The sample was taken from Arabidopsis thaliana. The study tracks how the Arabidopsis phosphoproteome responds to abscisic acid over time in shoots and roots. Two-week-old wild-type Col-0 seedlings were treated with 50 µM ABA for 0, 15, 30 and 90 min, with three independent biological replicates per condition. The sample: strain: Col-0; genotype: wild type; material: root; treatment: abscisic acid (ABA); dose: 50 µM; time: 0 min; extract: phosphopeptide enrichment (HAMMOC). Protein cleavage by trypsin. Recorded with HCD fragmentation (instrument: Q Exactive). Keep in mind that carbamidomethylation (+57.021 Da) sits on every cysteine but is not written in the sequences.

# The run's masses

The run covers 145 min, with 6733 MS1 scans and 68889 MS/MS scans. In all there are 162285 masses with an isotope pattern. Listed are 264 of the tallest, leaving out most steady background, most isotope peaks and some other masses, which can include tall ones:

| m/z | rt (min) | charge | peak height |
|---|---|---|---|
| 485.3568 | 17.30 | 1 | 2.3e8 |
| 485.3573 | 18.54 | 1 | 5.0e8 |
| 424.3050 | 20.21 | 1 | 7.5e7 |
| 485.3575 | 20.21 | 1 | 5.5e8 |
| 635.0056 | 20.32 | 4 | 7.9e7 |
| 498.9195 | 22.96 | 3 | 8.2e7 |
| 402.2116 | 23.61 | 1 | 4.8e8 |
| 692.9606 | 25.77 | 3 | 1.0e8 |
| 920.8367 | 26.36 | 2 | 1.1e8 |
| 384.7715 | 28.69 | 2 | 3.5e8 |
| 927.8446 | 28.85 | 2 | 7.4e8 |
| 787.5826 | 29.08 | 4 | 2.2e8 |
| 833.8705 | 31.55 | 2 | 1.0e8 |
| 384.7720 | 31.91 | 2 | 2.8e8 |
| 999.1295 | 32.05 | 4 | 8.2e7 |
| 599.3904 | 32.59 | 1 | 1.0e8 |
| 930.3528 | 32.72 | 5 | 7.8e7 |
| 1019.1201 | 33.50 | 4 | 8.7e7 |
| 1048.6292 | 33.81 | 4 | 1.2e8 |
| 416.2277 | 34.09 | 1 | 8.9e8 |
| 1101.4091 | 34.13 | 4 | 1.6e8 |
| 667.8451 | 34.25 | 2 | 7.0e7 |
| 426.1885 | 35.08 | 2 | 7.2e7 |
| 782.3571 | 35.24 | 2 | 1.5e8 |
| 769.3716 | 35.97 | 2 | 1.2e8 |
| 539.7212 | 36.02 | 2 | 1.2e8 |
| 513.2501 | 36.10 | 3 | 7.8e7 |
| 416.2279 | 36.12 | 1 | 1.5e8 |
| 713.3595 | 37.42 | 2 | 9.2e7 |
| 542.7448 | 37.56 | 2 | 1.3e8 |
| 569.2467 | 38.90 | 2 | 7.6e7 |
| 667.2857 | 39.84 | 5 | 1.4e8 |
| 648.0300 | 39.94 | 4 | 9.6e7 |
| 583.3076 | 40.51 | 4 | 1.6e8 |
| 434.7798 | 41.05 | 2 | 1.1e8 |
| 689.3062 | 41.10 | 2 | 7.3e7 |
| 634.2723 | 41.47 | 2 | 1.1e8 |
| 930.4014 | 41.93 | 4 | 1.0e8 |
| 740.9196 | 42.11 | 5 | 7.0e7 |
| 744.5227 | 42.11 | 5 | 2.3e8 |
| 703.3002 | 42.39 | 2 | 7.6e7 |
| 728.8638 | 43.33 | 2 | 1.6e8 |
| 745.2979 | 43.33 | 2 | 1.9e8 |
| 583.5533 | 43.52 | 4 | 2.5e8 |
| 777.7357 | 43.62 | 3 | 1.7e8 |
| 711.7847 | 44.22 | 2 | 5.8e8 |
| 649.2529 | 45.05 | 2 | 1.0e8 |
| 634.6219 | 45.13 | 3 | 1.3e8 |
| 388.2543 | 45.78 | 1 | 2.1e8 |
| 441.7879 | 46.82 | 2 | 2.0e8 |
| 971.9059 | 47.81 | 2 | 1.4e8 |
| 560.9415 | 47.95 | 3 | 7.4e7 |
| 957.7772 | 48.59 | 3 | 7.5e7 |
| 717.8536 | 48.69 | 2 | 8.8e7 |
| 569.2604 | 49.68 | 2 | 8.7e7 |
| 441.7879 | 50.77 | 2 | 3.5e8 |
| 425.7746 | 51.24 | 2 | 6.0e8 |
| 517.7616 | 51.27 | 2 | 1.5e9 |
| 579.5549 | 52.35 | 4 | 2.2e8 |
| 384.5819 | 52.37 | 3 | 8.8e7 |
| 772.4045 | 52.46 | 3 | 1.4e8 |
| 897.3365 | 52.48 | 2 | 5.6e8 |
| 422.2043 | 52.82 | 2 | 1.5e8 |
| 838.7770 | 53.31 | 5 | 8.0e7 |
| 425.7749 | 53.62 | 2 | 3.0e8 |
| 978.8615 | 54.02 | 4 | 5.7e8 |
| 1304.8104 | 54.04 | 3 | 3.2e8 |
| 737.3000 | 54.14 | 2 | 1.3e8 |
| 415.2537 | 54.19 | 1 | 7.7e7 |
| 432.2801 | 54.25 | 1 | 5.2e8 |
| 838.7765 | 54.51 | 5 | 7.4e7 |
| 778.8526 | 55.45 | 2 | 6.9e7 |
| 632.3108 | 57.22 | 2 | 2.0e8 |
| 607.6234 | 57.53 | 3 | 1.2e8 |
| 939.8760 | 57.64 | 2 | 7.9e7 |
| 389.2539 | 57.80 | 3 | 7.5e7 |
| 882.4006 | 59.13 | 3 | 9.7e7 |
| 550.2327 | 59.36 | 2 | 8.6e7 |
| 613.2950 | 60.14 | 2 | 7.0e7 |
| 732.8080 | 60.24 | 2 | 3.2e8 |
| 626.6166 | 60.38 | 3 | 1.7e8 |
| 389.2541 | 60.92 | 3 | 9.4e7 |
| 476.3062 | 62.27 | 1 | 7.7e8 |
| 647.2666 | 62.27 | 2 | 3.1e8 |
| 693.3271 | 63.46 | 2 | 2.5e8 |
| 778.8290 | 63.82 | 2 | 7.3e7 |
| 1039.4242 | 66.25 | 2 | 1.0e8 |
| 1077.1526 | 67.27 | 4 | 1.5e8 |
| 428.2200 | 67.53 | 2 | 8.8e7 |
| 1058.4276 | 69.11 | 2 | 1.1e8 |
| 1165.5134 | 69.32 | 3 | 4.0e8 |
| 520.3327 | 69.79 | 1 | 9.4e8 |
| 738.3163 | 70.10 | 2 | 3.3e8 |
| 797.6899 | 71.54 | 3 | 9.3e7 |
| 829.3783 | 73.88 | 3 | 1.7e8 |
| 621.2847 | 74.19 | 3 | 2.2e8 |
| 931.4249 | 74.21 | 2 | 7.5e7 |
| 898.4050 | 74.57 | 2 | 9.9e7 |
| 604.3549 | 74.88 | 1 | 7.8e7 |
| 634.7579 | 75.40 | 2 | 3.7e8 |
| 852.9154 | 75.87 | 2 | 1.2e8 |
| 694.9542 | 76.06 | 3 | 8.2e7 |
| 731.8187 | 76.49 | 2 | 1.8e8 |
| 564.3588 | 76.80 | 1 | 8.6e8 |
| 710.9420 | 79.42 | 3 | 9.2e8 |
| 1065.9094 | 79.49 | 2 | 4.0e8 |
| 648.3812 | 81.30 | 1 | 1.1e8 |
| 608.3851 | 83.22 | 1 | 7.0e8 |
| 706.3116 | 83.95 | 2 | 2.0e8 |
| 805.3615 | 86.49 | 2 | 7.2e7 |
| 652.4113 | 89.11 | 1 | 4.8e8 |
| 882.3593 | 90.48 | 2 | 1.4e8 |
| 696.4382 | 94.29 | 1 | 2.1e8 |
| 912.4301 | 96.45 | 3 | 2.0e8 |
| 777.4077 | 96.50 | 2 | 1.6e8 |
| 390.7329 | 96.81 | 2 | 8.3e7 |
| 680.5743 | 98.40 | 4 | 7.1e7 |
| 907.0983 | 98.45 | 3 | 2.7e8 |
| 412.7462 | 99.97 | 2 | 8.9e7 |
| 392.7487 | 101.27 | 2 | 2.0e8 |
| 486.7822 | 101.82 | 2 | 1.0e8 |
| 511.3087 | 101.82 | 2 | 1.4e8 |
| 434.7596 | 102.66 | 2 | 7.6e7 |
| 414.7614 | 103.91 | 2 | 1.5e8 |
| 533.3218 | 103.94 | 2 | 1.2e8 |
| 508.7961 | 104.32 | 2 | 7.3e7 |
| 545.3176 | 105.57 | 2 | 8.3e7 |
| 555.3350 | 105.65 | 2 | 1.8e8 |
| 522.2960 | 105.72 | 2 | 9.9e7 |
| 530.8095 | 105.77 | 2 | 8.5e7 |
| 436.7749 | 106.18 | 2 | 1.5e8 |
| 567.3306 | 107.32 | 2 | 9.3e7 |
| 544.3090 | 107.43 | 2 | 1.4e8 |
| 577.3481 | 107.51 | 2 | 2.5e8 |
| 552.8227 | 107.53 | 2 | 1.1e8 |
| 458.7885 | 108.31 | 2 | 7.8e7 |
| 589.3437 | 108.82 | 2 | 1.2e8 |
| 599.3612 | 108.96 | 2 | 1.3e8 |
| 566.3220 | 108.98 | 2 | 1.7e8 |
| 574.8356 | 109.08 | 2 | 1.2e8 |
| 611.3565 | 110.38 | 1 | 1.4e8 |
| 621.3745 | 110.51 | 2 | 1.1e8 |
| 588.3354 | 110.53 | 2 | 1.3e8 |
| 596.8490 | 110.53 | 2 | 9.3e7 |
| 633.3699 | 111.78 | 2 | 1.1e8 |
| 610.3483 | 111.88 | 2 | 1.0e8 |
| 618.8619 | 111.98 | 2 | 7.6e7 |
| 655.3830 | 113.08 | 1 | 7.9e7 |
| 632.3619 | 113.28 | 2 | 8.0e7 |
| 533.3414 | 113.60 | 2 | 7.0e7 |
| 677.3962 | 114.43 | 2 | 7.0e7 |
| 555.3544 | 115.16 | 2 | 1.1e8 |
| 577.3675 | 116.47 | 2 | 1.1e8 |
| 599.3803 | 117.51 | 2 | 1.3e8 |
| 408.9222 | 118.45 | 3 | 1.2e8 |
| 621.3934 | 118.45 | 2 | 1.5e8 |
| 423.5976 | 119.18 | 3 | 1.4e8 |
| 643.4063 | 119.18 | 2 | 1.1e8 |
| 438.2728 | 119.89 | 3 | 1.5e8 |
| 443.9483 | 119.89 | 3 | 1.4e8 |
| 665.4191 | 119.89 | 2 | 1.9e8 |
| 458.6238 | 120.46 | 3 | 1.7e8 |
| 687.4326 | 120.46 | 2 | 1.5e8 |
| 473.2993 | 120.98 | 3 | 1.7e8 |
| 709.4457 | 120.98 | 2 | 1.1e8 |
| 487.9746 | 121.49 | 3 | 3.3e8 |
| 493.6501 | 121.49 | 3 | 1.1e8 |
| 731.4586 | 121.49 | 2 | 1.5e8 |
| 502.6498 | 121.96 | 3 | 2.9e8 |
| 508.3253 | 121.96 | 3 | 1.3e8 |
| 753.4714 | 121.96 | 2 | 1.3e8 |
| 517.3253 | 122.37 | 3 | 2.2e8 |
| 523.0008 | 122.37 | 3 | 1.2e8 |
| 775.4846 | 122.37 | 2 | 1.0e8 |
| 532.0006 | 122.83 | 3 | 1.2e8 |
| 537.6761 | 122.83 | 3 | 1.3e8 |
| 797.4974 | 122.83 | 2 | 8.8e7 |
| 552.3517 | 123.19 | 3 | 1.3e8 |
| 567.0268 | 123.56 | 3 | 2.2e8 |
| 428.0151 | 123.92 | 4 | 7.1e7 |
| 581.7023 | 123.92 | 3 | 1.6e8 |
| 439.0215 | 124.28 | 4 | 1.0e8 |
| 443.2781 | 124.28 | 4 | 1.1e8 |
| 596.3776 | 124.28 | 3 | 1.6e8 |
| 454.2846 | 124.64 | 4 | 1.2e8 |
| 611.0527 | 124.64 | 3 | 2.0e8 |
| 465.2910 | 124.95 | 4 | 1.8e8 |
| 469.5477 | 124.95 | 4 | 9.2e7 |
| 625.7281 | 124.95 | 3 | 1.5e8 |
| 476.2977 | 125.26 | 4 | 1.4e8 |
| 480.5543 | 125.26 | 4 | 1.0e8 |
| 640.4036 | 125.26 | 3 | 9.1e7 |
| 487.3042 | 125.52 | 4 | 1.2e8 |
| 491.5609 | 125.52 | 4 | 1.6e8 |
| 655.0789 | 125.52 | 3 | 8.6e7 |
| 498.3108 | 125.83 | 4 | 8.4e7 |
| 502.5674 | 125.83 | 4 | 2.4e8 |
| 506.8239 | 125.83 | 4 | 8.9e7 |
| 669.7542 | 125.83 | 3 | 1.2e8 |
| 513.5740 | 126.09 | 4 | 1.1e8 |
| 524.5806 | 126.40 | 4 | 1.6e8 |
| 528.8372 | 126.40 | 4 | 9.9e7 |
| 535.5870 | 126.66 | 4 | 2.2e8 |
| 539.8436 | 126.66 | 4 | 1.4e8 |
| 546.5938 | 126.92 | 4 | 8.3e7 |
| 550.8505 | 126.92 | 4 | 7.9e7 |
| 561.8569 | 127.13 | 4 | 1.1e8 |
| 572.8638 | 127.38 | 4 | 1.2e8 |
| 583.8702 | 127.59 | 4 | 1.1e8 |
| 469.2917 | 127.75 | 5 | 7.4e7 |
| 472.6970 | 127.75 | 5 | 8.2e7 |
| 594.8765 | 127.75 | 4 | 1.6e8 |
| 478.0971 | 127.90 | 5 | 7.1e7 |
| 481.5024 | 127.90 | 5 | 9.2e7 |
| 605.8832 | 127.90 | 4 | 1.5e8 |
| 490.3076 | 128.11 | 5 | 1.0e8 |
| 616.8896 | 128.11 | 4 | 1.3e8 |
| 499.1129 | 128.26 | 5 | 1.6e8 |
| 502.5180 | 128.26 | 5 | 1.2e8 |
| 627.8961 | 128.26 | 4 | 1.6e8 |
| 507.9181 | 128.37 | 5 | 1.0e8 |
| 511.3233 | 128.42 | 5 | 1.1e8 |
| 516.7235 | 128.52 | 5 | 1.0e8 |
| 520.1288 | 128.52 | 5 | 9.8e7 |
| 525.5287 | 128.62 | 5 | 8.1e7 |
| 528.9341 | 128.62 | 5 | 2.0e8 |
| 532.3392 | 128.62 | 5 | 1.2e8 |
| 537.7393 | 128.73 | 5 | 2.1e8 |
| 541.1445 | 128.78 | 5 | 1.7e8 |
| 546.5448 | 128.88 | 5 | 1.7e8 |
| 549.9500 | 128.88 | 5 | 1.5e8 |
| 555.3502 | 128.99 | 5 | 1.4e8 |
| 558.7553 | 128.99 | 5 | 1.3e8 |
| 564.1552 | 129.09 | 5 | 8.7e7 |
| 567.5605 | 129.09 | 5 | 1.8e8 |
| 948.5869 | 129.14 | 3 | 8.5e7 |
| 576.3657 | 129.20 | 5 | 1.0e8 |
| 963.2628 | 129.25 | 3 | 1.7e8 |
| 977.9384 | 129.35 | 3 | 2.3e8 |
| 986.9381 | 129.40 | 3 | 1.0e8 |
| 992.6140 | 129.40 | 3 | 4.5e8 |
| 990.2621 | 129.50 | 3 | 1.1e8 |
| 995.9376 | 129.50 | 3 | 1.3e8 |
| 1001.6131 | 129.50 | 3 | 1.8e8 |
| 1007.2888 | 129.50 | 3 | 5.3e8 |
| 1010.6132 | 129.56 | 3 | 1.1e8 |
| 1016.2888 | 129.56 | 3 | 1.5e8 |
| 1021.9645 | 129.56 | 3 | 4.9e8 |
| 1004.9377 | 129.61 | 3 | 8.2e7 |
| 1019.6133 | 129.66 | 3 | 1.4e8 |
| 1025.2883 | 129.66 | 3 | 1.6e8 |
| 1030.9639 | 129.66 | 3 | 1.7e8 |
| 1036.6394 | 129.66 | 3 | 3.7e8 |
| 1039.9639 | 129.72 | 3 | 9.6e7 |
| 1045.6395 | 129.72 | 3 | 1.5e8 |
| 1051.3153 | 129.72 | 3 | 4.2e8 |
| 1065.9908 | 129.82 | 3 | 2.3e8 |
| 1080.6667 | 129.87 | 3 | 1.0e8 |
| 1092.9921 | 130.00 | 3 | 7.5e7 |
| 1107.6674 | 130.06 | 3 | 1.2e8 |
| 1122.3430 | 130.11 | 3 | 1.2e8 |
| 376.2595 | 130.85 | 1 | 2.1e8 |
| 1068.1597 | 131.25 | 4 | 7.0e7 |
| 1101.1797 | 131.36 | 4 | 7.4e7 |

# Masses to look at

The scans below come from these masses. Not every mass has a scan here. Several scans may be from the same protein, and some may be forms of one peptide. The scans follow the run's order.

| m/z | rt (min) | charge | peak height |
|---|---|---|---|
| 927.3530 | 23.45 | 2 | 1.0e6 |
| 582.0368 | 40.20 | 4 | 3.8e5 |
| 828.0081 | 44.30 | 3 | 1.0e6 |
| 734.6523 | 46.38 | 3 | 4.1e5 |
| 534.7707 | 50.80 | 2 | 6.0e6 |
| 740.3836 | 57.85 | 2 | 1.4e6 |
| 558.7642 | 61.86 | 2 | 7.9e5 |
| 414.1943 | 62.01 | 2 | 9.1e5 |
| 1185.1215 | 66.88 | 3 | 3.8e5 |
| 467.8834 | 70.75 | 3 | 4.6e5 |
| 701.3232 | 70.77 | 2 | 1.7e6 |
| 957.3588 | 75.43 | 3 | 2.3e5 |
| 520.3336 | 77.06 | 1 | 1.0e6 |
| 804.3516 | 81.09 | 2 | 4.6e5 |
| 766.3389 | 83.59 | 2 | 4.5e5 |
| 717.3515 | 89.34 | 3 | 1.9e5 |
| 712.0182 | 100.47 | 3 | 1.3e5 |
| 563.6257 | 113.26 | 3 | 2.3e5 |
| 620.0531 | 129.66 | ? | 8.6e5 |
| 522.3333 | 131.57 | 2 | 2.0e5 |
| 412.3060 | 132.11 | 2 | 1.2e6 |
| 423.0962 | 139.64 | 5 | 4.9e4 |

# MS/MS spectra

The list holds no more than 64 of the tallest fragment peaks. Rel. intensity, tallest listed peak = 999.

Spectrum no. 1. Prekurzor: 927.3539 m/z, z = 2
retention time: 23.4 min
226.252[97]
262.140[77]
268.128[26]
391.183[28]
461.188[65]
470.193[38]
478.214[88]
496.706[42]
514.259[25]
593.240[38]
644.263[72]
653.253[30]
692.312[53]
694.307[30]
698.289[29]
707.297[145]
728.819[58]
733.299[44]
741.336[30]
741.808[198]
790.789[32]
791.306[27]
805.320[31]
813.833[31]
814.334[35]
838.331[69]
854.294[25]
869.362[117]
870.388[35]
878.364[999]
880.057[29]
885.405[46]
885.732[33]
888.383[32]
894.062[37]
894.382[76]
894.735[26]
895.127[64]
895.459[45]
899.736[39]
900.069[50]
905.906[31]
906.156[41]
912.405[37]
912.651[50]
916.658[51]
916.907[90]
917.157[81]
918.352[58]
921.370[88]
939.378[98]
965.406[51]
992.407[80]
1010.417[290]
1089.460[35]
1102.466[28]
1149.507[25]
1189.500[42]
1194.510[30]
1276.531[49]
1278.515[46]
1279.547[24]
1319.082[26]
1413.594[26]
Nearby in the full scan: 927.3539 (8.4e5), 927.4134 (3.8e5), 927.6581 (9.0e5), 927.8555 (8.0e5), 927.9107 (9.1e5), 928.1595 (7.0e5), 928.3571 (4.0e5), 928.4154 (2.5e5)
Ions assigned: [(262.140, "y2"), (391.183, "y3"), (478.214, "y4"), (593.240, "y5"), (692.312, "y6"), (965.406, "y9"), (1102.466, "y10"), (1189.500, "y11"), (1276.531, "y12"), (1413.594, "y13"), (707.297, "y13 2+"), (790.789, "y14 2+"), (854.294, "b15 2+"), (461.188, "y4-NH3"), (698.289, "y13-H2O 2+"), (741.808, "y14-H3PO4 2+"), (1278.515, "b12-H3PO4"), (805.320, "b15-H3PO4 2+"), (878.364, "p-H3PO4 2+"), (918.352, "p-H2O 2+")]
Candidate: SWS[+79.9663]HSSHASDVDSEDK [0.85] or S[+79.9663]WSHSSHASDVDSEDK [0.15]
The fragments leave the site open.
Source protein: SMP-LTD domain-containing protein (At1g73200, A0A5S9WTY4)

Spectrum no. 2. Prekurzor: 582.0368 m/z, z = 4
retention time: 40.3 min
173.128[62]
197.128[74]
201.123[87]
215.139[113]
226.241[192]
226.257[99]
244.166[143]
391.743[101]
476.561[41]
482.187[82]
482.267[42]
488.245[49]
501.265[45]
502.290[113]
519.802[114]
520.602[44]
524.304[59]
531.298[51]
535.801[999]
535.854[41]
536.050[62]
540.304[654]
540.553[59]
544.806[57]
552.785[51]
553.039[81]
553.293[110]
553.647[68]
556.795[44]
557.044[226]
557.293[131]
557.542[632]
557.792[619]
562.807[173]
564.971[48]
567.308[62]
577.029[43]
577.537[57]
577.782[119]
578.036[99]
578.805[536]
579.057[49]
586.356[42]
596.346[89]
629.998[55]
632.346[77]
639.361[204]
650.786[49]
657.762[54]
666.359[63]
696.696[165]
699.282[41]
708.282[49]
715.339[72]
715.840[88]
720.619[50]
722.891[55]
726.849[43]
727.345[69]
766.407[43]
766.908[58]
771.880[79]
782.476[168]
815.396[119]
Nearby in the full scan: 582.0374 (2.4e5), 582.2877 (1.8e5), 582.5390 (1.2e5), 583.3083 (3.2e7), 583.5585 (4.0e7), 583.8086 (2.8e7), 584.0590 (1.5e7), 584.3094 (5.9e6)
Ions assigned: [(244.166, "y2"), (586.356, "y5"), (782.476, "y7"), (391.743, "y7 2+"), (629.998, "y17 3+"), (657.762, "b11 2+"), (708.282, "b12 2+"), (699.282, "b12-H2O 2+"), (557.542, "p-H3PO4 4+"), (577.537, "p-H2O 4+"), (577.782, "p-NH3 4+"), (557.792, "p-H3PO4 4+ M+1"), (578.036, "p-NH3 4+ M+1")]
Candidate: RNS[+79.9663]FGGDKENETKPVQLTPK [0.80] or RNSFGGDKENET[+79.9663]KPVQLTPK [0.10]
The fragments leave the site open.
Source protein: Transmembrane protein (AXX17_At2g11310, A0A178VQK2)

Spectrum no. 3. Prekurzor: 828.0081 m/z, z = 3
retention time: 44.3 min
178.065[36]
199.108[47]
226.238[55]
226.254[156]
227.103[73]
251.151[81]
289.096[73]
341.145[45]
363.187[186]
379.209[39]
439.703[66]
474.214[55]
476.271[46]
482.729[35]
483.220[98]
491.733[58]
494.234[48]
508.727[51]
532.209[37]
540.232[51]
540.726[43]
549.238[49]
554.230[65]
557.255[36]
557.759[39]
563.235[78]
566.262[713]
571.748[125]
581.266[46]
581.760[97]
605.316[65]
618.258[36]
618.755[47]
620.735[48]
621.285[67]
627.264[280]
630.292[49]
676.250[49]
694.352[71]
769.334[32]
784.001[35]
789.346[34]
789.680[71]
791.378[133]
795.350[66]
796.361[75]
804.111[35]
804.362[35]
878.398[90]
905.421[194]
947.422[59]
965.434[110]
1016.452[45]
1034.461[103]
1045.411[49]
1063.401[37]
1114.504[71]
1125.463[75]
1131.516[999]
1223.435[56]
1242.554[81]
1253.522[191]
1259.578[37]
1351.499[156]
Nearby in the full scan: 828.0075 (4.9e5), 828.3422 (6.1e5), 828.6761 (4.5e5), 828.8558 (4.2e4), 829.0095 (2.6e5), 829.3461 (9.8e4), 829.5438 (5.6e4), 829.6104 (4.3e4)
Ions assigned: [(363.187, "y3"), (476.271, "y4"), (605.316, "y5"), (791.378, "y7"), (905.421, "y8"), (1034.461, "y9"), (1131.516, "y10"), (566.262, "y10 2+"), (1259.578, "y11"), (630.292, "y11 2+"), (251.151, "b2"), (379.209, "b3"), (494.234, "b4"), (581.266, "b5"), (694.352, "b6"), (1063.401, "b9"), (532.209, "b9 2+"), (1223.435, "b10"), (1351.499, "b11"), (676.250, "b11 2+"), (1016.452, "y9-H2O"), (508.727, "y9-H2O 2+"), (557.255, "y10-H2O 2+"), (1242.554, "y11-NH3"), (621.285, "y11-H2O 2+"), (878.398, "b8-H3PO4"), (439.703, "b8-H3PO4 2+"), (965.434, "b9-H3PO4"), (483.220, "b9-H3PO4 2+"), (1125.463, "b10-H3PO4"), (563.235, "b10-H3PO4 2+"), (1253.522, "b11-H3PO4"), (627.264, "b11-H3PO4 2+"), (795.350, "p-H3PO4 3+"), (199.108, "int PE-CO"), (227.103, "int PE"), (289.096, "int CQ"), (341.145, "int PEN"), (557.759, "y10-H2O 2+ M+1")]
Candidate: IHQDSLS[+79.9663]DSCQPENGEEISEK [0.98]
Source protein: Condensin-1 complex subunit CAP-D2 (CAP-D2, A0A1I9LM04)

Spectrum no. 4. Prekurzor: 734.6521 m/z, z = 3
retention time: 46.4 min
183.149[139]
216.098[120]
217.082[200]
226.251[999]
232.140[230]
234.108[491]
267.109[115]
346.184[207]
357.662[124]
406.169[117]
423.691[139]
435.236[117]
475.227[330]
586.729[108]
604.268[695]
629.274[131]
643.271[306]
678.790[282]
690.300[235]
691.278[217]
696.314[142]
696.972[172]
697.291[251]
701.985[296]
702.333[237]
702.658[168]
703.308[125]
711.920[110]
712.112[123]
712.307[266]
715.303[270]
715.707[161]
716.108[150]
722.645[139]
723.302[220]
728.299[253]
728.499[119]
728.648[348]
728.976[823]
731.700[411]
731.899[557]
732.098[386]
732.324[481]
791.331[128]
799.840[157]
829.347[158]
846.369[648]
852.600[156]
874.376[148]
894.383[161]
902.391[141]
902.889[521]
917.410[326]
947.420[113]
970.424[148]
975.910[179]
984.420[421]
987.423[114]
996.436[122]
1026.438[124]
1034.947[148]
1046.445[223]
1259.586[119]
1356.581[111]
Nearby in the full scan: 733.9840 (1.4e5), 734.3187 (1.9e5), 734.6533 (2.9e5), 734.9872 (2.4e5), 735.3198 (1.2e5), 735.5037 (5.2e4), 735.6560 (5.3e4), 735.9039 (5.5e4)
Ions assigned: [(232.140, "y2"), (346.184, "y3"), (475.227, "y4"), (604.268, "y5"), (732.324, "y6"), (846.369, "y7"), (423.691, "y7 2+"), (917.410, "y8"), (1046.445, "y9"), (643.271, "b11 2+"), (1356.581, "b12"), (678.790, "b12 2+"), (799.840, "b14 2+"), (715.303, "y6-NH3"), (357.662, "y6-H2O 2+"), (829.347, "y7-NH3"), (947.420, "y17-H3PO4 2+"), (791.331, "b14-NH3 2+"), (183.149, "a2"), (701.985, "p-H3PO4 3+"), (728.648, "p-H2O 3+"), (728.976, "p-NH3 3+"), (217.082, "int SE")]
Candidate: LPGS[+79.9663]FKETSEEANQEENGR [0.45] or LPGSFKETS[+79.9663]EEANQEENGR [0.30] or LPGSFKET[+79.9663]SEEANQEENGR [0.20]
The fragments leave the site open.
Source protein: hypothetical protein (AXX17_At1g47360, A0A384L6A6)

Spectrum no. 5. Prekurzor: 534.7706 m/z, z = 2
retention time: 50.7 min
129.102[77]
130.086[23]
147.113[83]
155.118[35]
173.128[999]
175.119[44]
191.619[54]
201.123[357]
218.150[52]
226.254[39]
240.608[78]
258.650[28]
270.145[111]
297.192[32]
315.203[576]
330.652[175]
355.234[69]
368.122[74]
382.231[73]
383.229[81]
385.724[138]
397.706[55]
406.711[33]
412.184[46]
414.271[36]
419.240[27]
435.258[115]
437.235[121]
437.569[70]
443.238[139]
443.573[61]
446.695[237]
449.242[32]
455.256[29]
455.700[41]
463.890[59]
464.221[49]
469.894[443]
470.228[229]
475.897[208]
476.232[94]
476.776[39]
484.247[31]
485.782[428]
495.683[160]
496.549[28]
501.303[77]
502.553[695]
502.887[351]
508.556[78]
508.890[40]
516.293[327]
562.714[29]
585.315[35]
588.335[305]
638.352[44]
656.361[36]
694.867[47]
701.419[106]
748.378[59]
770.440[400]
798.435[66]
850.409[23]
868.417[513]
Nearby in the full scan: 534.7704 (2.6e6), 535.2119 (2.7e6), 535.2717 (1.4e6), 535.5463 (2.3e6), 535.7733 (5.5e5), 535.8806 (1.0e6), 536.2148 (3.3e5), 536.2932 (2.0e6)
Ions assigned: [(147.113, "y1"), (218.150, "y2"), (315.203, "y3"), (414.271, "y4"), (501.303, "y5"), (588.335, "y6"), (701.419, "y7"), (868.417, "y8"), (484.247, "y9 2+"), (201.123, "b2"), (368.122, "b3"), (129.102, "y1-H2O"), (130.086, "y1-NH3"), (297.192, "y3-H2O"), (770.440, "y8-H3PO4"), (850.409, "y8-H2O"), (385.724, "y8-H3PO4 2+"), (435.258, "y9-H3PO4 2+"), (270.145, "b3-H3PO4"), (383.229, "b4-H3PO4"), (656.361, "b7-H3PO4"), (173.128, "a2"), (485.782, "p-H3PO4 2+")]
Candidate: TVS[+79.9663]LSSVPAK [0.99]
Source protein: Protein IQ-DOMAIN 9 (IQD9, Q0WNP8)

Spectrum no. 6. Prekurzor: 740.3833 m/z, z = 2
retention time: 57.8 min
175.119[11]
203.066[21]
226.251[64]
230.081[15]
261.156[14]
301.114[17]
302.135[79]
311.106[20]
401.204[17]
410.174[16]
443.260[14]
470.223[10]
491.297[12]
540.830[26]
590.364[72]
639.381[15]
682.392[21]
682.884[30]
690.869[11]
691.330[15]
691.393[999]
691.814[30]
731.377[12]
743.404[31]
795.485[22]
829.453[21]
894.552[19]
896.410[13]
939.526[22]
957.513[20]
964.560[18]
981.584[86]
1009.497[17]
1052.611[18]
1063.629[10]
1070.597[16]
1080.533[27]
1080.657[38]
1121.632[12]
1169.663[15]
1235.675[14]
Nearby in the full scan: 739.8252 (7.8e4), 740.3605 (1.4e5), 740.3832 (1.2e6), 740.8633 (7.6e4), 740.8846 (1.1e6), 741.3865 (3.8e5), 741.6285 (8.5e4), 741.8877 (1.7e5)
Ions assigned: [(261.156, "y2"), (203.066, "b2"), (302.135, "b3"), (401.204, "b4"), (743.404, "b7"), (939.526, "b9"), (1052.611, "b10"), (443.260, "y4-H3PO4"), (639.381, "y6-H3PO4"), (795.485, "y7-H3PO4"), (894.552, "y8-H3PO4"), (981.584, "y9-H3PO4"), (491.297, "y9-H3PO4 2+"), (1080.657, "y10-H3PO4"), (540.830, "y10-H3PO4 2+"), (590.364, "y11-H3PO4 2+"), (470.223, "b5-H2O"), (1121.632, "b11-H3PO4"), (1235.675, "b12-H3PO4"), (691.393, "p-H3PO4 2+"), (731.377, "p-H2O 2+")]
Candidate: SDVVSVRPVLS[+79.9663]NK [0.99]
Source protein: hypothetical protein (AXX17_At1g47360, A0A384L6A6)

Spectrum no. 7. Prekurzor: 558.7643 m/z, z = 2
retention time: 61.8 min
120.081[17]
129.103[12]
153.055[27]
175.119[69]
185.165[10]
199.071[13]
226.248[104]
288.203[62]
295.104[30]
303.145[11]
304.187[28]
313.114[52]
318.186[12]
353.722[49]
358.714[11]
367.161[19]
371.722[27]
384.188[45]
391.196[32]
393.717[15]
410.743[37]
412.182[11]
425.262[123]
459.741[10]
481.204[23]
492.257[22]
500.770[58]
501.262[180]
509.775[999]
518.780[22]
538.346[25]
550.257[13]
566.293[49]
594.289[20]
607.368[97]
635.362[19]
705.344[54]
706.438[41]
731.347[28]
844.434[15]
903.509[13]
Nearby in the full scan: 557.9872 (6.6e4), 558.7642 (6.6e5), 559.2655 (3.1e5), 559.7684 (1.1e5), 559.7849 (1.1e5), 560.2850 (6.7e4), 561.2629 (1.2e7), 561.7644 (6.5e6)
Ions assigned: [(175.119, "y1"), (288.203, "y2"), (425.262, "y3"), (538.346, "y4"), (705.344, "y5"), (199.071, "b2"), (313.114, "b3"), (412.182, "b4"), (607.368, "y5-H3PO4"), (304.187, "y5-H3PO4 2+"), (706.438, "y6-H3PO4"), (353.722, "y6-H3PO4 2+"), (410.743, "y7-H3PO4 2+"), (295.104, "b3-H2O"), (481.204, "b5-H3PO4"), (594.289, "b6-H3PO4"), (731.347, "b7-H3PO4"), (844.434, "b8-H3PO4"), (384.188, "a4"), (509.775, "p-H3PO4 2+")]
Candidate: [-17.0265]-QSNVS[+79.9663]LHLR [0.99]
Source protein: hypothetical protein (AXX17_At1g47360, A0A384L6A6)

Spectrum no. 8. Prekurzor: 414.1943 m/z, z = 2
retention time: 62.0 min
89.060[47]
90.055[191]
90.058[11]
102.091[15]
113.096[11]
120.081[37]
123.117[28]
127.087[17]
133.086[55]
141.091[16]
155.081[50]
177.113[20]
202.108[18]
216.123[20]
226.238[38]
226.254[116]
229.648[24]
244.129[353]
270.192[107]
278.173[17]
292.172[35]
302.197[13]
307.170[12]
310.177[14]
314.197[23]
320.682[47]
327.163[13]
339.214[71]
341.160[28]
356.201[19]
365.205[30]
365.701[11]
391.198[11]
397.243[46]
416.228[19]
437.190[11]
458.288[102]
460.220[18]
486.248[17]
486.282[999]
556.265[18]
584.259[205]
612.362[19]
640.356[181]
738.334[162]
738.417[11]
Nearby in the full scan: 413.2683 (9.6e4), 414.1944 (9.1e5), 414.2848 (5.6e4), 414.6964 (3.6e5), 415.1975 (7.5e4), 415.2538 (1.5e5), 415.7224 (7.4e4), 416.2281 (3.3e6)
Ions assigned: [(90.055, "y1"), (244.129, "y3"), (391.198, "y4"), (270.192, "b2"), (437.190, "b3"), (584.259, "b4"), (341.160, "b5 2+"), (738.334, "b6"), (460.220, "y5-H3PO4"), (339.214, "b3-H3PO4"), (486.282, "b4-H3PO4"), (292.172, "b5-H3PO4 2+"), (640.356, "b6-H3PO4"), (320.682, "b6-H3PO4 2+"), (556.265, "a4"), (365.205, "p-H3PO4 2+"), (127.087, "int PG-CO"), (155.081, "int PG"), (120.081, "imm. F")]
Candidate: RLS[+79.9663]FPGA [0.99]
Source protein: Protein IQ-DOMAIN 9 (IQD9, Q0WNP8)

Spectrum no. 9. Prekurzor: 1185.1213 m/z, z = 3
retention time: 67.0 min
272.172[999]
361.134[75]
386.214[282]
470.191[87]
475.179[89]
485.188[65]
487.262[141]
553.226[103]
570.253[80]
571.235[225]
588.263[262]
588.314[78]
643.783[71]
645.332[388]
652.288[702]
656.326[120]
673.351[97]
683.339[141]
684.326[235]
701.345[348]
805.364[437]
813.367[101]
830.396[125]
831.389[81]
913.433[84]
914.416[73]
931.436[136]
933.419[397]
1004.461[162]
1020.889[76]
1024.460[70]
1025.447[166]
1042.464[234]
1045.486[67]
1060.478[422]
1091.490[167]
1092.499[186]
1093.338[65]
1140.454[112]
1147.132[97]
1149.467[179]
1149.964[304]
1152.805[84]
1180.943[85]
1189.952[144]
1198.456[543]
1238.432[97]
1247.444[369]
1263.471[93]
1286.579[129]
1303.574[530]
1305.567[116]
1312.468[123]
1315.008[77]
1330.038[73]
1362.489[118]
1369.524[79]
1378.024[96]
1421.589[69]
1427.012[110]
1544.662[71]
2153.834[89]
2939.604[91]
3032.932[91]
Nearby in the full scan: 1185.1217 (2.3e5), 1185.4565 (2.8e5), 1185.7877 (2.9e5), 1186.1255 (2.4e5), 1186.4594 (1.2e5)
Ions assigned: [(272.172, "y2"), (386.214, "y3"), (487.262, "y4"), (588.314, "y5"), (645.332, "y6"), (805.364, "y7"), (933.419, "y8"), (1004.461, "y9"), (1091.490, "y10"), (1303.574, "y12"), (652.288, "y12 2+"), (1247.444, "y21 2+"), (1362.489, "y23 2+"), (1427.012, "y24 2+"), (361.134, "b4"), (475.179, "b5"), (588.263, "b6"), (701.345, "b7"), (830.396, "b8"), (931.436, "b9"), (1060.478, "b10"), (1286.579, "b12"), (1544.662, "b14"), (643.783, "y12-NH3 2+"), (1020.889, "y18-H3PO4 2+"), (1198.456, "y21-H3PO4 2+"), (1238.432, "y21-H2O 2+"), (1378.024, "y24-H3PO4 2+"), (570.253, "b6-H2O"), (571.235, "b6-NH3"), (683.339, "b7-H2O"), (684.326, "b7-NH3"), (813.367, "b8-NH3"), (913.433, "b9-H2O"), (914.416, "b9-NH3"), (1042.464, "b10-H2O"), (673.351, "a7"), (485.188, "int EPEE"), (1092.499, "y10 M+1")]
Candidate: TSGDNLIETEPEEEQS[+79.9663]DS[+79.9663]EPDSAQCGTTNPR [0.99]
Source protein: Condensin-1 complex subunit CAP-D2 (CAP-D2, A0A1I9LM04)

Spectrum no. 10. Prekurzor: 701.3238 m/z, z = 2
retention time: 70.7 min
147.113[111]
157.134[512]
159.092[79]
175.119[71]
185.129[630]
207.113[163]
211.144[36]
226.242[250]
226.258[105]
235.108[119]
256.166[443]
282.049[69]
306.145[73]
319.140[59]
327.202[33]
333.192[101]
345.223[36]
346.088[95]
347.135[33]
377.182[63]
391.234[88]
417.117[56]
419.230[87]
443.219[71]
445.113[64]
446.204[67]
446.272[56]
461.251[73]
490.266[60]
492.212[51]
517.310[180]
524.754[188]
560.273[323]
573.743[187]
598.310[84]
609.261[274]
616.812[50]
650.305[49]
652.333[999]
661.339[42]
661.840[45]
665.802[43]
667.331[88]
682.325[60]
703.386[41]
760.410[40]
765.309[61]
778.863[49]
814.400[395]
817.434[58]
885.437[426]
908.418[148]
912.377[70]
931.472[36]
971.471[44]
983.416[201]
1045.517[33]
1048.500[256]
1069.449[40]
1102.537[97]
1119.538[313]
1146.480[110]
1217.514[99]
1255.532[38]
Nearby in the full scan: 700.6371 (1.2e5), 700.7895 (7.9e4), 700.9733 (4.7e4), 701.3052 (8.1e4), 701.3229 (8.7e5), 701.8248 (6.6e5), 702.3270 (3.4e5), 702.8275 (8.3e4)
Ions assigned: [(147.113, "y1"), (333.192, "y2"), (461.251, "y3"), (598.310, "y4"), (765.309, "y5"), (912.377, "y6"), (983.416, "y7"), (492.212, "y7 2+"), (1146.480, "y8"), (573.743, "y8 2+"), (1217.514, "y9"), (609.261, "y9 2+"), (665.802, "y10 2+"), (185.129, "b2"), (256.166, "b3"), (419.230, "b4"), (490.266, "b5"), (1069.449, "b9"), (1255.532, "b10"), (667.331, "y5-H3PO4"), (814.400, "y6-H3PO4"), (885.437, "y7-H3PO4"), (443.219, "y7-H3PO4 2+"), (1048.500, "y8-H3PO4"), (524.754, "y8-H3PO4 2+"), (1119.538, "y9-H3PO4"), (560.273, "y9-H3PO4 2+"), (616.812, "y10-H3PO4 2+"), (971.471, "b9-H3PO4"), (157.134, "a2"), (391.234, "a4"), (652.333, "p-H3PO4 2+"), (207.113, "int AY-CO"), (235.108, "int AY"), (306.145, "int AYA"), (159.092, "imm. W")]
Candidate: ALAYAFS[+79.9663]HQWK [0.99]
Source protein: Protein IQ-DOMAIN 9 (IQD9, Q0WNP8)

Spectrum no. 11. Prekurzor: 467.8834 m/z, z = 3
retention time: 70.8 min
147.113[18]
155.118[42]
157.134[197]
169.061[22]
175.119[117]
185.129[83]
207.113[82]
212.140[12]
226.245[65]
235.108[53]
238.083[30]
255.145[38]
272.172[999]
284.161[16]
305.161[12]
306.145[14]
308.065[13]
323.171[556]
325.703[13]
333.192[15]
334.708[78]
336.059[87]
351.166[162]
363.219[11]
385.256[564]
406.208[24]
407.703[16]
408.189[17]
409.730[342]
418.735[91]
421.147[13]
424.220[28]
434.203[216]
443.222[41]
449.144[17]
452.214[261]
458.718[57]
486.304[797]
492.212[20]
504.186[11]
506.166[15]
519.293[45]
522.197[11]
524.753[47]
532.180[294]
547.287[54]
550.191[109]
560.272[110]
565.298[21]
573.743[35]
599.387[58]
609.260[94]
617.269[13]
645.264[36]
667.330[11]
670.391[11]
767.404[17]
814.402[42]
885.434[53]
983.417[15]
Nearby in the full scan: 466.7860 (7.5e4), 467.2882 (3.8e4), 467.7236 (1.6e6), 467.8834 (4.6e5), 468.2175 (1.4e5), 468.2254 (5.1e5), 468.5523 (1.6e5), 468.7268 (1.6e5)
Same neutral mass as scan 10, in a different charge state and at about the same time. Recurring here: scan 10's b2, y1, y2, y7, y7 2+, y8 2+ and y9 2+.
Ions assigned: [(147.113, "y1"), (333.192, "y2"), (983.417, "y7"), (492.212, "y7 2+"), (573.743, "y8 2+"), (609.260, "y9 2+"), (185.129, "b2"), (667.330, "y5-H3PO4"), (814.402, "y6-H3PO4"), (407.703, "y6-H3PO4 2+"), (885.434, "y7-H3PO4"), (443.222, "y7-H3PO4 2+"), (524.753, "y8-H3PO4 2+"), (560.272, "y9-H3PO4 2+"), (157.134, "a2")]
Candidate: ALAYAFS[+79.9663]HQWK [0.90]
Source protein: Protein IQ-DOMAIN 9 (IQD9, Q0WNP8)

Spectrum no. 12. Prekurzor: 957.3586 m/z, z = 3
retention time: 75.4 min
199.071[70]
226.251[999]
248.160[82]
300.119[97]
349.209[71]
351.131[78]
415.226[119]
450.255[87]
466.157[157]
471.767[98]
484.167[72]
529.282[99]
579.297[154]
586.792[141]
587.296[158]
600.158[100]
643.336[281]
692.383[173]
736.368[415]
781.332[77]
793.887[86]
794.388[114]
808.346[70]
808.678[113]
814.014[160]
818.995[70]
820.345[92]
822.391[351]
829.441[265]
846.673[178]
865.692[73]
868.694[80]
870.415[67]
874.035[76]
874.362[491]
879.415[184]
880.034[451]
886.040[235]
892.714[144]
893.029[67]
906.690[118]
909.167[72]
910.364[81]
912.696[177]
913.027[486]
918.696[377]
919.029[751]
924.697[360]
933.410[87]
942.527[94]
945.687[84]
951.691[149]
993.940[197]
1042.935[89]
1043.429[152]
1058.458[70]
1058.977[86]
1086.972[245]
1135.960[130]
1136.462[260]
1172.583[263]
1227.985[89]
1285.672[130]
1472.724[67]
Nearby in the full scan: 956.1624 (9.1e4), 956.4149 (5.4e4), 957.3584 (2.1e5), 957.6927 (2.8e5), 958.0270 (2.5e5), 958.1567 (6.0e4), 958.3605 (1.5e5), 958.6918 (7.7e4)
Ions assigned: [(248.160, "y2"), (349.209, "y3"), (450.255, "y4"), (579.297, "y5"), (692.383, "y6"), (829.441, "y7"), (415.226, "y7 2+"), (942.527, "y8"), (471.767, "y8 2+"), (529.282, "y9 2+"), (1172.583, "y10"), (586.792, "y10 2+"), (1285.672, "y11"), (643.336, "y11 2+"), (736.368, "y13 2+"), (793.887, "y14 2+"), (822.391, "y15 2+"), (879.415, "y16 2+"), (1042.935, "y18 2+"), (1135.960, "y20 2+"), (600.158, "b5"), (870.415, "y16-H2O 2+"), (993.940, "y18-H3PO4 2+"), (1058.458, "y19-H3PO4 2+"), (1086.972, "y20-H3PO4 2+"), (1227.985, "y22-H3PO4 2+"), (199.071, "b2-H2O"), (300.119, "b3-H2O"), (924.697, "p-H3PO4 3+"), (951.691, "p-NH3 3+"), (587.296, "y10 2+ M+1"), (794.388, "y14 2+ M+1"), (1043.429, "y18 2+ M+1"), (1136.462, "y20 2+ M+1")]
Candidate: ESTS[+79.9663]DGES[+79.9663]CNGDGEIDDLHLETTTK [0.65] or ES[+79.9663]TSDGES[+79.9663]CNGDGEIDDLHLETTTK [0.20] or EST[+79.9663]SDGES[+79.9663]CNGDGEIDDLHLETTTK [0.10]
The fragments leave the site open.
Source protein: Condensin-1 complex subunit CAP-D2 (CAP-D2, A0A1I9LM04)

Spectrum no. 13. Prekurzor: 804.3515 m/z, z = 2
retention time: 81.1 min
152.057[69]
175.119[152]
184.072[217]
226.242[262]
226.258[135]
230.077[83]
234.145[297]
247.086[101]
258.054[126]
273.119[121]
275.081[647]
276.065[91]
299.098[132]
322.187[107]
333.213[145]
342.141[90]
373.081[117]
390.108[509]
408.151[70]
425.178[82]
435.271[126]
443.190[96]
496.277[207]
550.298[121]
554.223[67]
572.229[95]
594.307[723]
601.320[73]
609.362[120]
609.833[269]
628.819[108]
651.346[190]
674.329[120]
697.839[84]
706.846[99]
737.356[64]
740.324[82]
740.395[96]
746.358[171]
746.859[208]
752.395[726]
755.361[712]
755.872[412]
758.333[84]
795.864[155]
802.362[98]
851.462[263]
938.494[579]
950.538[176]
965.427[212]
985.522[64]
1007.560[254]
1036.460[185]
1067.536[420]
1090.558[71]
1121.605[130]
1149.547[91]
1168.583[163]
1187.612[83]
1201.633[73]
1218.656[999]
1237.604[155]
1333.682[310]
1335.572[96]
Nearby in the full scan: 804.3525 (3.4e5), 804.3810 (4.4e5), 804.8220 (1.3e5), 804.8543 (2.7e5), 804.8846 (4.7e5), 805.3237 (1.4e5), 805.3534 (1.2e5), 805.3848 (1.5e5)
Ions assigned: [(175.119, "y1"), (322.187, "y2"), (435.271, "y3"), (550.298, "y4"), (651.346, "y5"), (752.395, "y6"), (851.462, "y7"), (938.494, "y8"), (1067.536, "y9"), (1168.583, "y10"), (1335.572, "y11"), (273.119, "b3"), (1237.604, "y11-H3PO4"), (342.141, "b4-H3PO4"), (443.190, "b5-H3PO4"), (572.229, "b6-H3PO4"), (758.333, "b8-H3PO4"), (755.361, "p-H3PO4 2+")]
Candidate: SGQS[+79.9663]TESVTTDLFR [0.99]
Source protein: Defective in cullin neddylation protein (AT9943_LOCUS1372, A0A7G2DTI4)
Probably mixed in: NCDPNGPLMLYVSK (2+), giving y2 234.145, b2 275.081, y3 333.213, b3 390.108, y4 496.277, y5 609.362, y8 950.538, y9 1007.560, y10 1121.605, y11 1218.656, y12 1333.682

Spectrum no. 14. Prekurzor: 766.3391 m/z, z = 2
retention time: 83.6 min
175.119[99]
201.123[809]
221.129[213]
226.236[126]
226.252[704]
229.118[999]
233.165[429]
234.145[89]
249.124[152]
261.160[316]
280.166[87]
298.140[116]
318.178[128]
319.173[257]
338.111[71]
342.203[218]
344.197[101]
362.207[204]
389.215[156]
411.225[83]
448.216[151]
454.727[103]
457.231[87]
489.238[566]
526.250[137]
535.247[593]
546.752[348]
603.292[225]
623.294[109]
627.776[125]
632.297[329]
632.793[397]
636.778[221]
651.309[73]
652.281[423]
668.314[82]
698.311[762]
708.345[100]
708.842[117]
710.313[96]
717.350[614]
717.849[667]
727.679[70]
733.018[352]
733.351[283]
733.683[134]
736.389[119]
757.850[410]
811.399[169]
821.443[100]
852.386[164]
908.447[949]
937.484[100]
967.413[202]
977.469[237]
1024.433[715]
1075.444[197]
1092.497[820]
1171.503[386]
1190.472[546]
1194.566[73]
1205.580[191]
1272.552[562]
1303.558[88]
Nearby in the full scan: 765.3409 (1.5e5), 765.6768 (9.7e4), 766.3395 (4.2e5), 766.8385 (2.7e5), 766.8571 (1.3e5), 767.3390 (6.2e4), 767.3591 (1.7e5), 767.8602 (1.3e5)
Ions assigned: [(175.119, "y1"), (319.173, "y3"), (448.216, "y4"), (535.247, "y5"), (698.311, "y6"), (811.399, "y7"), (908.447, "y8"), (454.727, "y8 2+"), (1075.444, "y9"), (1190.472, "y10"), (1303.558, "y11"), (652.281, "y11 2+"), (229.118, "b2"), (342.203, "b3"), (457.231, "b4"), (977.469, "y9-H3PO4"), (489.238, "y9-H3PO4 2+"), (1092.497, "y10-H3PO4"), (546.752, "y10-H3PO4 2+"), (1205.580, "y11-H3PO4"), (603.292, "y11-H3PO4 2+"), (526.250, "b5-H3PO4"), (736.389, "b7-H3PO4"), (201.123, "a2"), (717.350, "p-H3PO4 2+"), (717.849, "p-H3PO4 2+ M+1")]
Candidate: DLLDS[+79.9663]PIYSEGSR [0.99]
Source protein: non-specific serine/threonine protein kinase (At1g30640, F4I6E4)

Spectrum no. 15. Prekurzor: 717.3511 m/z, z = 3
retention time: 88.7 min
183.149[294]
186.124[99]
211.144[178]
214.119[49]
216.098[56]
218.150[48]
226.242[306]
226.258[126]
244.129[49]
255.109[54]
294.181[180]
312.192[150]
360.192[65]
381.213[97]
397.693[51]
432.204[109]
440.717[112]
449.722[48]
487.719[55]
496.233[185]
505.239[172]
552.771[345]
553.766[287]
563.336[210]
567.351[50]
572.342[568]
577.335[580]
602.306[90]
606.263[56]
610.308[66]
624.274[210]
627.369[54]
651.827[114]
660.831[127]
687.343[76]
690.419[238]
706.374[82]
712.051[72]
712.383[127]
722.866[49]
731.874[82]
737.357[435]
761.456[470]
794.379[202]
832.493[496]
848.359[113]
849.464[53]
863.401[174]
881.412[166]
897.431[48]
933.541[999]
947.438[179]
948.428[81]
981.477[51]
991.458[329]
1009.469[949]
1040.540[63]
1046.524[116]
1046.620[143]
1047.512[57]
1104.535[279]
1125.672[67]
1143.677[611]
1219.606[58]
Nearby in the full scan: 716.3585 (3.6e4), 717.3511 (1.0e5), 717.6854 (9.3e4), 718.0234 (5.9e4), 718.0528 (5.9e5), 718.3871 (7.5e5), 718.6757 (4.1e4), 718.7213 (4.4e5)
Ions assigned: [(1104.535, "y10"), (552.771, "y10 2+"), (602.306, "y11 2+"), (947.438, "b8"), (1040.540, "y10-CH4SO")]
Candidate: IHY[+79.9663]SGPLVVPSGNM[+15.9949]DQVLK [0.35] or IHYS[+79.9663]GPLVVPSGNM[+15.9949]DQVLK [0.25]
The fragments leave the site open.
Source protein: hypothetical protein (AXX17_At1g47360, A0A384L6A6), if the peptide is right
Probably mixed in: NVDHSAIGSQPLTAALPVYAK (3+), giving b2 214.119, y2 218.150, y3 381.213, y5 577.335, b6 624.274, y6 690.419, b7 737.357, y7 761.456, b8 794.379, y8 832.493, b9 881.412, y9 933.541, b10 1009.469, y10 1046.620, y11 1143.677, b12 1219.606

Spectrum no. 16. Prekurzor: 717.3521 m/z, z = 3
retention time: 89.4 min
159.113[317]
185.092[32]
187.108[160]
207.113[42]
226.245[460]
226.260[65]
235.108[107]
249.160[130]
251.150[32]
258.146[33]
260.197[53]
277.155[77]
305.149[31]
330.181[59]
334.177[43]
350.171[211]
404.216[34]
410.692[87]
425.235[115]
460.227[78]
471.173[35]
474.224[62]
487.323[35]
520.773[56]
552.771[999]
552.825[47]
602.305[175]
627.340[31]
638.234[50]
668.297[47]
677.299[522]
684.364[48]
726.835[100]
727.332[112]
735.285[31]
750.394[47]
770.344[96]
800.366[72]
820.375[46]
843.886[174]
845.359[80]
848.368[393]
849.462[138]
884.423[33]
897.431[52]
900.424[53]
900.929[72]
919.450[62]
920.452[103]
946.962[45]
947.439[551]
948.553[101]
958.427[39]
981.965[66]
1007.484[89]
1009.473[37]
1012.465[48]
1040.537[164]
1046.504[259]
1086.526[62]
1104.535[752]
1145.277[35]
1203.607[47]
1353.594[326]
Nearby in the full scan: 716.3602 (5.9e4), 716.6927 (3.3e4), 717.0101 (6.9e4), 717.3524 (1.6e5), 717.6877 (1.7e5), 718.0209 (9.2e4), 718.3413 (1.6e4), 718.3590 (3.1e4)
Ions assigned: [(260.197, "y2"), (487.323, "y4"), (920.452, "y8"), (1007.484, "y9"), (1104.535, "y10"), (552.771, "y10 2+"), (1203.607, "y11"), (602.305, "y11 2+"), (251.150, "b2"), (638.234, "b5"), (735.285, "b6"), (848.368, "b7"), (947.439, "b8"), (474.224, "b8 2+"), (1046.504, "b9"), (1040.537, "y10-CH4SO"), (1086.526, "y10-H2O"), (520.773, "y10-CH4SO 2+"), (750.394, "b7-H3PO4"), (849.462, "b8-H3PO4"), (425.235, "b8-H3PO4 2+"), (820.375, "a7"), (919.450, "a8"), (185.092, "int PS")]
Candidate: IHYS[+79.9663]GPLVVPSGNM[+15.9949]DQVLK [0.98]
Source protein: hypothetical protein (AXX17_At1g47360, A0A384L6A6)

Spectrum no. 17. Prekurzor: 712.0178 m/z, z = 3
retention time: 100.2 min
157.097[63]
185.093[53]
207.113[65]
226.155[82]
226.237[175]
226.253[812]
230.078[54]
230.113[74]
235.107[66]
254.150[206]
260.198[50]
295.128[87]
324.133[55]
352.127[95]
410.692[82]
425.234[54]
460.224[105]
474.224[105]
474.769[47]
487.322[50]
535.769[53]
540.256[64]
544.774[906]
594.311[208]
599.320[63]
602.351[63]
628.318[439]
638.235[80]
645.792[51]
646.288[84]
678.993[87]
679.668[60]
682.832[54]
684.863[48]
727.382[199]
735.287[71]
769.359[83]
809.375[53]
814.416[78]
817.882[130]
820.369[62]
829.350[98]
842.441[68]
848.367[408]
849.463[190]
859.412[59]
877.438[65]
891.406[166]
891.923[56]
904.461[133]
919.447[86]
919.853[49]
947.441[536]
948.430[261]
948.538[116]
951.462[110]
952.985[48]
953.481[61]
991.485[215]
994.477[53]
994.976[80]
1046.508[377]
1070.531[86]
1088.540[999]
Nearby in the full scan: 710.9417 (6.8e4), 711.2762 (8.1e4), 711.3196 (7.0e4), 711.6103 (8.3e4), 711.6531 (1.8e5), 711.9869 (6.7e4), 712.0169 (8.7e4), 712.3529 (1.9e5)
Against scan 16, the neutral mass is about 16.00 Da lighter. Recurring here: scan 16's b5, b6, b7, b8, b8 2+, b9, y2 and y4. Shifted by that mass, divided by the ion's charge: that scan's y8 to 904.461, y9 to 991.485, y10 to 1088.540, y10 2+ to 544.774, y11 2+ to 594.311.
Ions assigned: [(260.198, "y2"), (487.322, "y4"), (602.351, "y5"), (904.461, "y8"), (991.485, "y9"), (1088.540, "y10"), (544.774, "y10 2+"), (594.311, "y11 2+"), (638.235, "b5"), (735.287, "b6"), (848.367, "b7"), (947.441, "b8"), (474.224, "b8 2+"), (1046.508, "b9"), (994.477, "b18 2+"), (1070.531, "y10-H2O"), (535.769, "y10-H2O 2+"), (540.256, "b5-H3PO4"), (849.463, "b8-H3PO4"), (425.234, "b8-H3PO4 2+"), (948.538, "b9-H3PO4"), (474.769, "b9-H3PO4 2+"), (919.447, "a8"), (157.097, "int PS-CO"), (185.093, "int PS"), (994.976, "b18 2+ M+1")]
Candidate: IHYS[+79.9663]GPLVVPSGNMDQVLK [0.99]
Source protein: hypothetical protein (AXX17_At1g47360, A0A384L6A6)

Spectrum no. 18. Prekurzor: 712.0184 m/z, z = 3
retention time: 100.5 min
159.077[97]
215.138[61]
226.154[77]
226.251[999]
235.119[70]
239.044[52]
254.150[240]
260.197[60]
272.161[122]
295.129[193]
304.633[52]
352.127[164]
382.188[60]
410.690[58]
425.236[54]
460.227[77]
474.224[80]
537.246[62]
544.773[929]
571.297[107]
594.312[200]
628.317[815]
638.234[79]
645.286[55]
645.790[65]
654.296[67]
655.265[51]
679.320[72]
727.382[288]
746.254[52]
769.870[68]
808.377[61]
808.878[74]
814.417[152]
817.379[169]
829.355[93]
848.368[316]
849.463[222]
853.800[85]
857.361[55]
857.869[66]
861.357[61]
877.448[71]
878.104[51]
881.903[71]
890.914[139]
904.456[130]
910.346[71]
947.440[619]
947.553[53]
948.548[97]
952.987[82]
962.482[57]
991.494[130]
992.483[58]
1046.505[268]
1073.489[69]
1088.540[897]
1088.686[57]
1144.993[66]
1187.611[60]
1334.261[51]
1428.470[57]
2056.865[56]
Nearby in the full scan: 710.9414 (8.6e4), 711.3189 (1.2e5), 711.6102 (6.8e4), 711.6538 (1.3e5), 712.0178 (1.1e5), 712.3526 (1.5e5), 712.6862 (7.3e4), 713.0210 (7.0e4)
Same precursor as scan 17 and at about the same time. Recurring here: scan 17's b8 2+, b9, y2, y8, y9, y10, y10 2+ and y11 2+.
Ions assigned: [(260.197, "y2"), (904.456, "y8"), (991.494, "y9"), (1088.540, "y10"), (544.773, "y10 2+"), (1187.611, "y11"), (594.312, "y11 2+"), (638.234, "b5"), (848.368, "b7"), (947.440, "b8"), (474.224, "b8 2+"), (1046.505, "b9"), (849.463, "b8-H3PO4"), (425.236, "b8-H3PO4 2+")]
Candidate: IHYS[+79.9663]GPLVVPSGNMDQVLK [0.85] or IHY[+79.9663]SGPLVVPSGNMDQVLK [0.05]
The fragments leave the site open.
Source protein: hypothetical protein (AXX17_At1g47360, A0A384L6A6)

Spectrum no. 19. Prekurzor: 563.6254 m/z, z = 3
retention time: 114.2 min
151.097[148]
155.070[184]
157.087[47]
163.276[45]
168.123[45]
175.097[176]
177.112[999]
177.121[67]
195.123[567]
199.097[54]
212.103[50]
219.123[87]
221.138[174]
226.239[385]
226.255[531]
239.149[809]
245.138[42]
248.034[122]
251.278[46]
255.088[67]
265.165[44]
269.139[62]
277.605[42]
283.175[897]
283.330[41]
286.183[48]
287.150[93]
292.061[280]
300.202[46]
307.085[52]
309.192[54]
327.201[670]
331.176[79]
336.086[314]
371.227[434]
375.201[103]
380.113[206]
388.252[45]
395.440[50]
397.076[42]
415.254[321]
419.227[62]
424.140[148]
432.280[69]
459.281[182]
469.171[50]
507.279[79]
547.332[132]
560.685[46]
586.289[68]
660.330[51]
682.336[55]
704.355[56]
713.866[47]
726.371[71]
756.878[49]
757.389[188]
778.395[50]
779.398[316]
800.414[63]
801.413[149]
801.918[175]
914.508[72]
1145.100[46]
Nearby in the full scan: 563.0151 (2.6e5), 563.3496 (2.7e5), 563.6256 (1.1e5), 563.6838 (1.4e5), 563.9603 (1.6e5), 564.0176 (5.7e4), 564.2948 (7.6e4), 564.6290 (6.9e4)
Ions assigned: no ion series assigned
Candidate: unidentified

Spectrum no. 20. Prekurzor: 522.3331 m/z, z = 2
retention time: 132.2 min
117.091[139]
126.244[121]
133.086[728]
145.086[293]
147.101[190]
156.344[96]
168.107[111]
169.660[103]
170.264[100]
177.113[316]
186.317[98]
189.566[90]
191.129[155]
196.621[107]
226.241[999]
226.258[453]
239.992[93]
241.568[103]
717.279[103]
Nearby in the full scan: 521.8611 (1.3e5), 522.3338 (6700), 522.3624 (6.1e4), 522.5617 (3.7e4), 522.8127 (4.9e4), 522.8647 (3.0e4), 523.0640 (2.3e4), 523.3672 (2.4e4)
Ions assigned: no ion series assigned
Candidate: no reliable match

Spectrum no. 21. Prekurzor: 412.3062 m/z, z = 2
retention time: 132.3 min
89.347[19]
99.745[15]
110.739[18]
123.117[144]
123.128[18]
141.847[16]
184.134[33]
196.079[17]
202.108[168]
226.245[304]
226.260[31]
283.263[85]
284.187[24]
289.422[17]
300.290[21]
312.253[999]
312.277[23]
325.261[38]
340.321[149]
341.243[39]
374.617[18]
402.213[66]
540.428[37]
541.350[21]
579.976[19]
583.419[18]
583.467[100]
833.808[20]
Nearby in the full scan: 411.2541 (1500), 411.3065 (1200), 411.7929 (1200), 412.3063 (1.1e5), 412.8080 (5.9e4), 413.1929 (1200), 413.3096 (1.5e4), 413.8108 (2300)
Ions assigned: no ion series assigned
Candidate: no peptide assigned

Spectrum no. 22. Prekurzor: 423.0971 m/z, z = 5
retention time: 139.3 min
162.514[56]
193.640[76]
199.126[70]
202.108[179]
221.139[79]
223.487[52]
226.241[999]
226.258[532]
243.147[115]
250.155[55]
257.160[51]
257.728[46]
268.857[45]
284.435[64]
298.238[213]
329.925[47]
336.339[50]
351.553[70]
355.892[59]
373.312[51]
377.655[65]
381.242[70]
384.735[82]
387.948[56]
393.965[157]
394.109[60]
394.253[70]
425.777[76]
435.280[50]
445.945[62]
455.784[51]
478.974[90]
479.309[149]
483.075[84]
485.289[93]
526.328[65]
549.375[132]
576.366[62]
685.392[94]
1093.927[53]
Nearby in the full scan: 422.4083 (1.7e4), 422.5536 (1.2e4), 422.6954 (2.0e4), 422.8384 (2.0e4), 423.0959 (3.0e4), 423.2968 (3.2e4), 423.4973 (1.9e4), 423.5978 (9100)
Ions assigned: no ion series assigned
Candidate: unassigned

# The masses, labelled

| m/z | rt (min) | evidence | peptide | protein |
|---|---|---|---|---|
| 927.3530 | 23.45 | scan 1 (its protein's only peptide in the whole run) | SWS[+79.9663]HSSHASDVDSEDK (site uncertain) | SMP-LTD domain-containing protein (A0A5S9WTY4) (rests on one peptide) |
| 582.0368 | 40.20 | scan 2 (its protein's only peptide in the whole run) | RNS[+79.9663]FGGDKENETKPVQLTPK (site uncertain) | Transmembrane protein (A0A178VQK2) (rests on one peptide) |
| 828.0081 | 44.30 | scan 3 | IHQDSLS[+79.9663]DSCQPENGEEISEK | CAP-D2 |
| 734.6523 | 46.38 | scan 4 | LPGS[+79.9663]FKETSEEANQEENGR (site uncertain) | hypothetical protein (A0A384L6A6) |
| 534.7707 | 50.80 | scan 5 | TVS[+79.9663]LSSVPAK | IQD9 |
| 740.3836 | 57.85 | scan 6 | SDVVSVRPVLS[+79.9663]NK | hypothetical protein (A0A384L6A6) |
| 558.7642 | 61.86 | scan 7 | [-17.0265]-QSNVS[+79.9663]LHLR | hypothetical protein (A0A384L6A6) |
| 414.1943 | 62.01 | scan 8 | RLS[+79.9663]FPGA | IQD9 |
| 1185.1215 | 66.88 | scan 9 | TSGDNLIETEPEEEQS[+79.9663]DS[+79.9663]EPDSAQCGTTNPR | CAP-D2 |
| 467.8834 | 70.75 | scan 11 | ALAYAFS[+79.9663]HQWK | IQD9 |
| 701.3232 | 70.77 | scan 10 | ALAYAFS[+79.9663]HQWK | IQD9 |
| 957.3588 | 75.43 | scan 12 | ESTS[+79.9663]DGES[+79.9663]CNGDGEIDDLHLETTTK (site uncertain) | CAP-D2 |
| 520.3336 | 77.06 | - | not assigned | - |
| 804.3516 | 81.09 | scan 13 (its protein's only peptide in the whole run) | SGQS[+79.9663]TESVTTDLFR | Defective in cullin neddylation protein (A0A7G2DTI4) (rests on one peptide) |
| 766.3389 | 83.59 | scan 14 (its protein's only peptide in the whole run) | DLLDS[+79.9663]PIYSEGSR | non-specific serine/threonine protein kinase (F4I6E4) (rests on one peptide) |
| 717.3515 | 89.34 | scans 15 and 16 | IHYS[+79.9663]GPLVVPSGNM[+15.9949]DQVLK | hypothetical protein (A0A384L6A6) |
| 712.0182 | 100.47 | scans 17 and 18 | IHYS[+79.9663]GPLVVPSGNMDQVLK | hypothetical protein (A0A384L6A6) |
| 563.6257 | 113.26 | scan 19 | not assigned | - |
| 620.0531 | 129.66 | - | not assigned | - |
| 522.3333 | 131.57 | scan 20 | not assigned | - |
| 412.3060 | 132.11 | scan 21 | not assigned | - |
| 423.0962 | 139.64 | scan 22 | not assigned | - |

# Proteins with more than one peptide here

- Scans 3, 9 and 12: 3 peptides of Condensin-1 complex subunit CAP-D2 (CAP-D2, A0A1I9LM04). These scans cover residues 478-523 and 1300-1330 of its 1410 residues.
- Scans 4, 6, 7, 16, 17 and 18: 4 peptides of hypothetical protein (AXX17_At1g47360, A0A384L6A6). These scans cover residues 51-72, 596-614 and 632-650 of its 694 residues. Scan 15 may belong here too.
- Scans 5, 8, 10 and 11: 3 peptides of Protein IQ-DOMAIN 9 (IQD9, Q0WNP8). These scans cover residues 167-177, 234-243 and 257-263 of its 263 residues.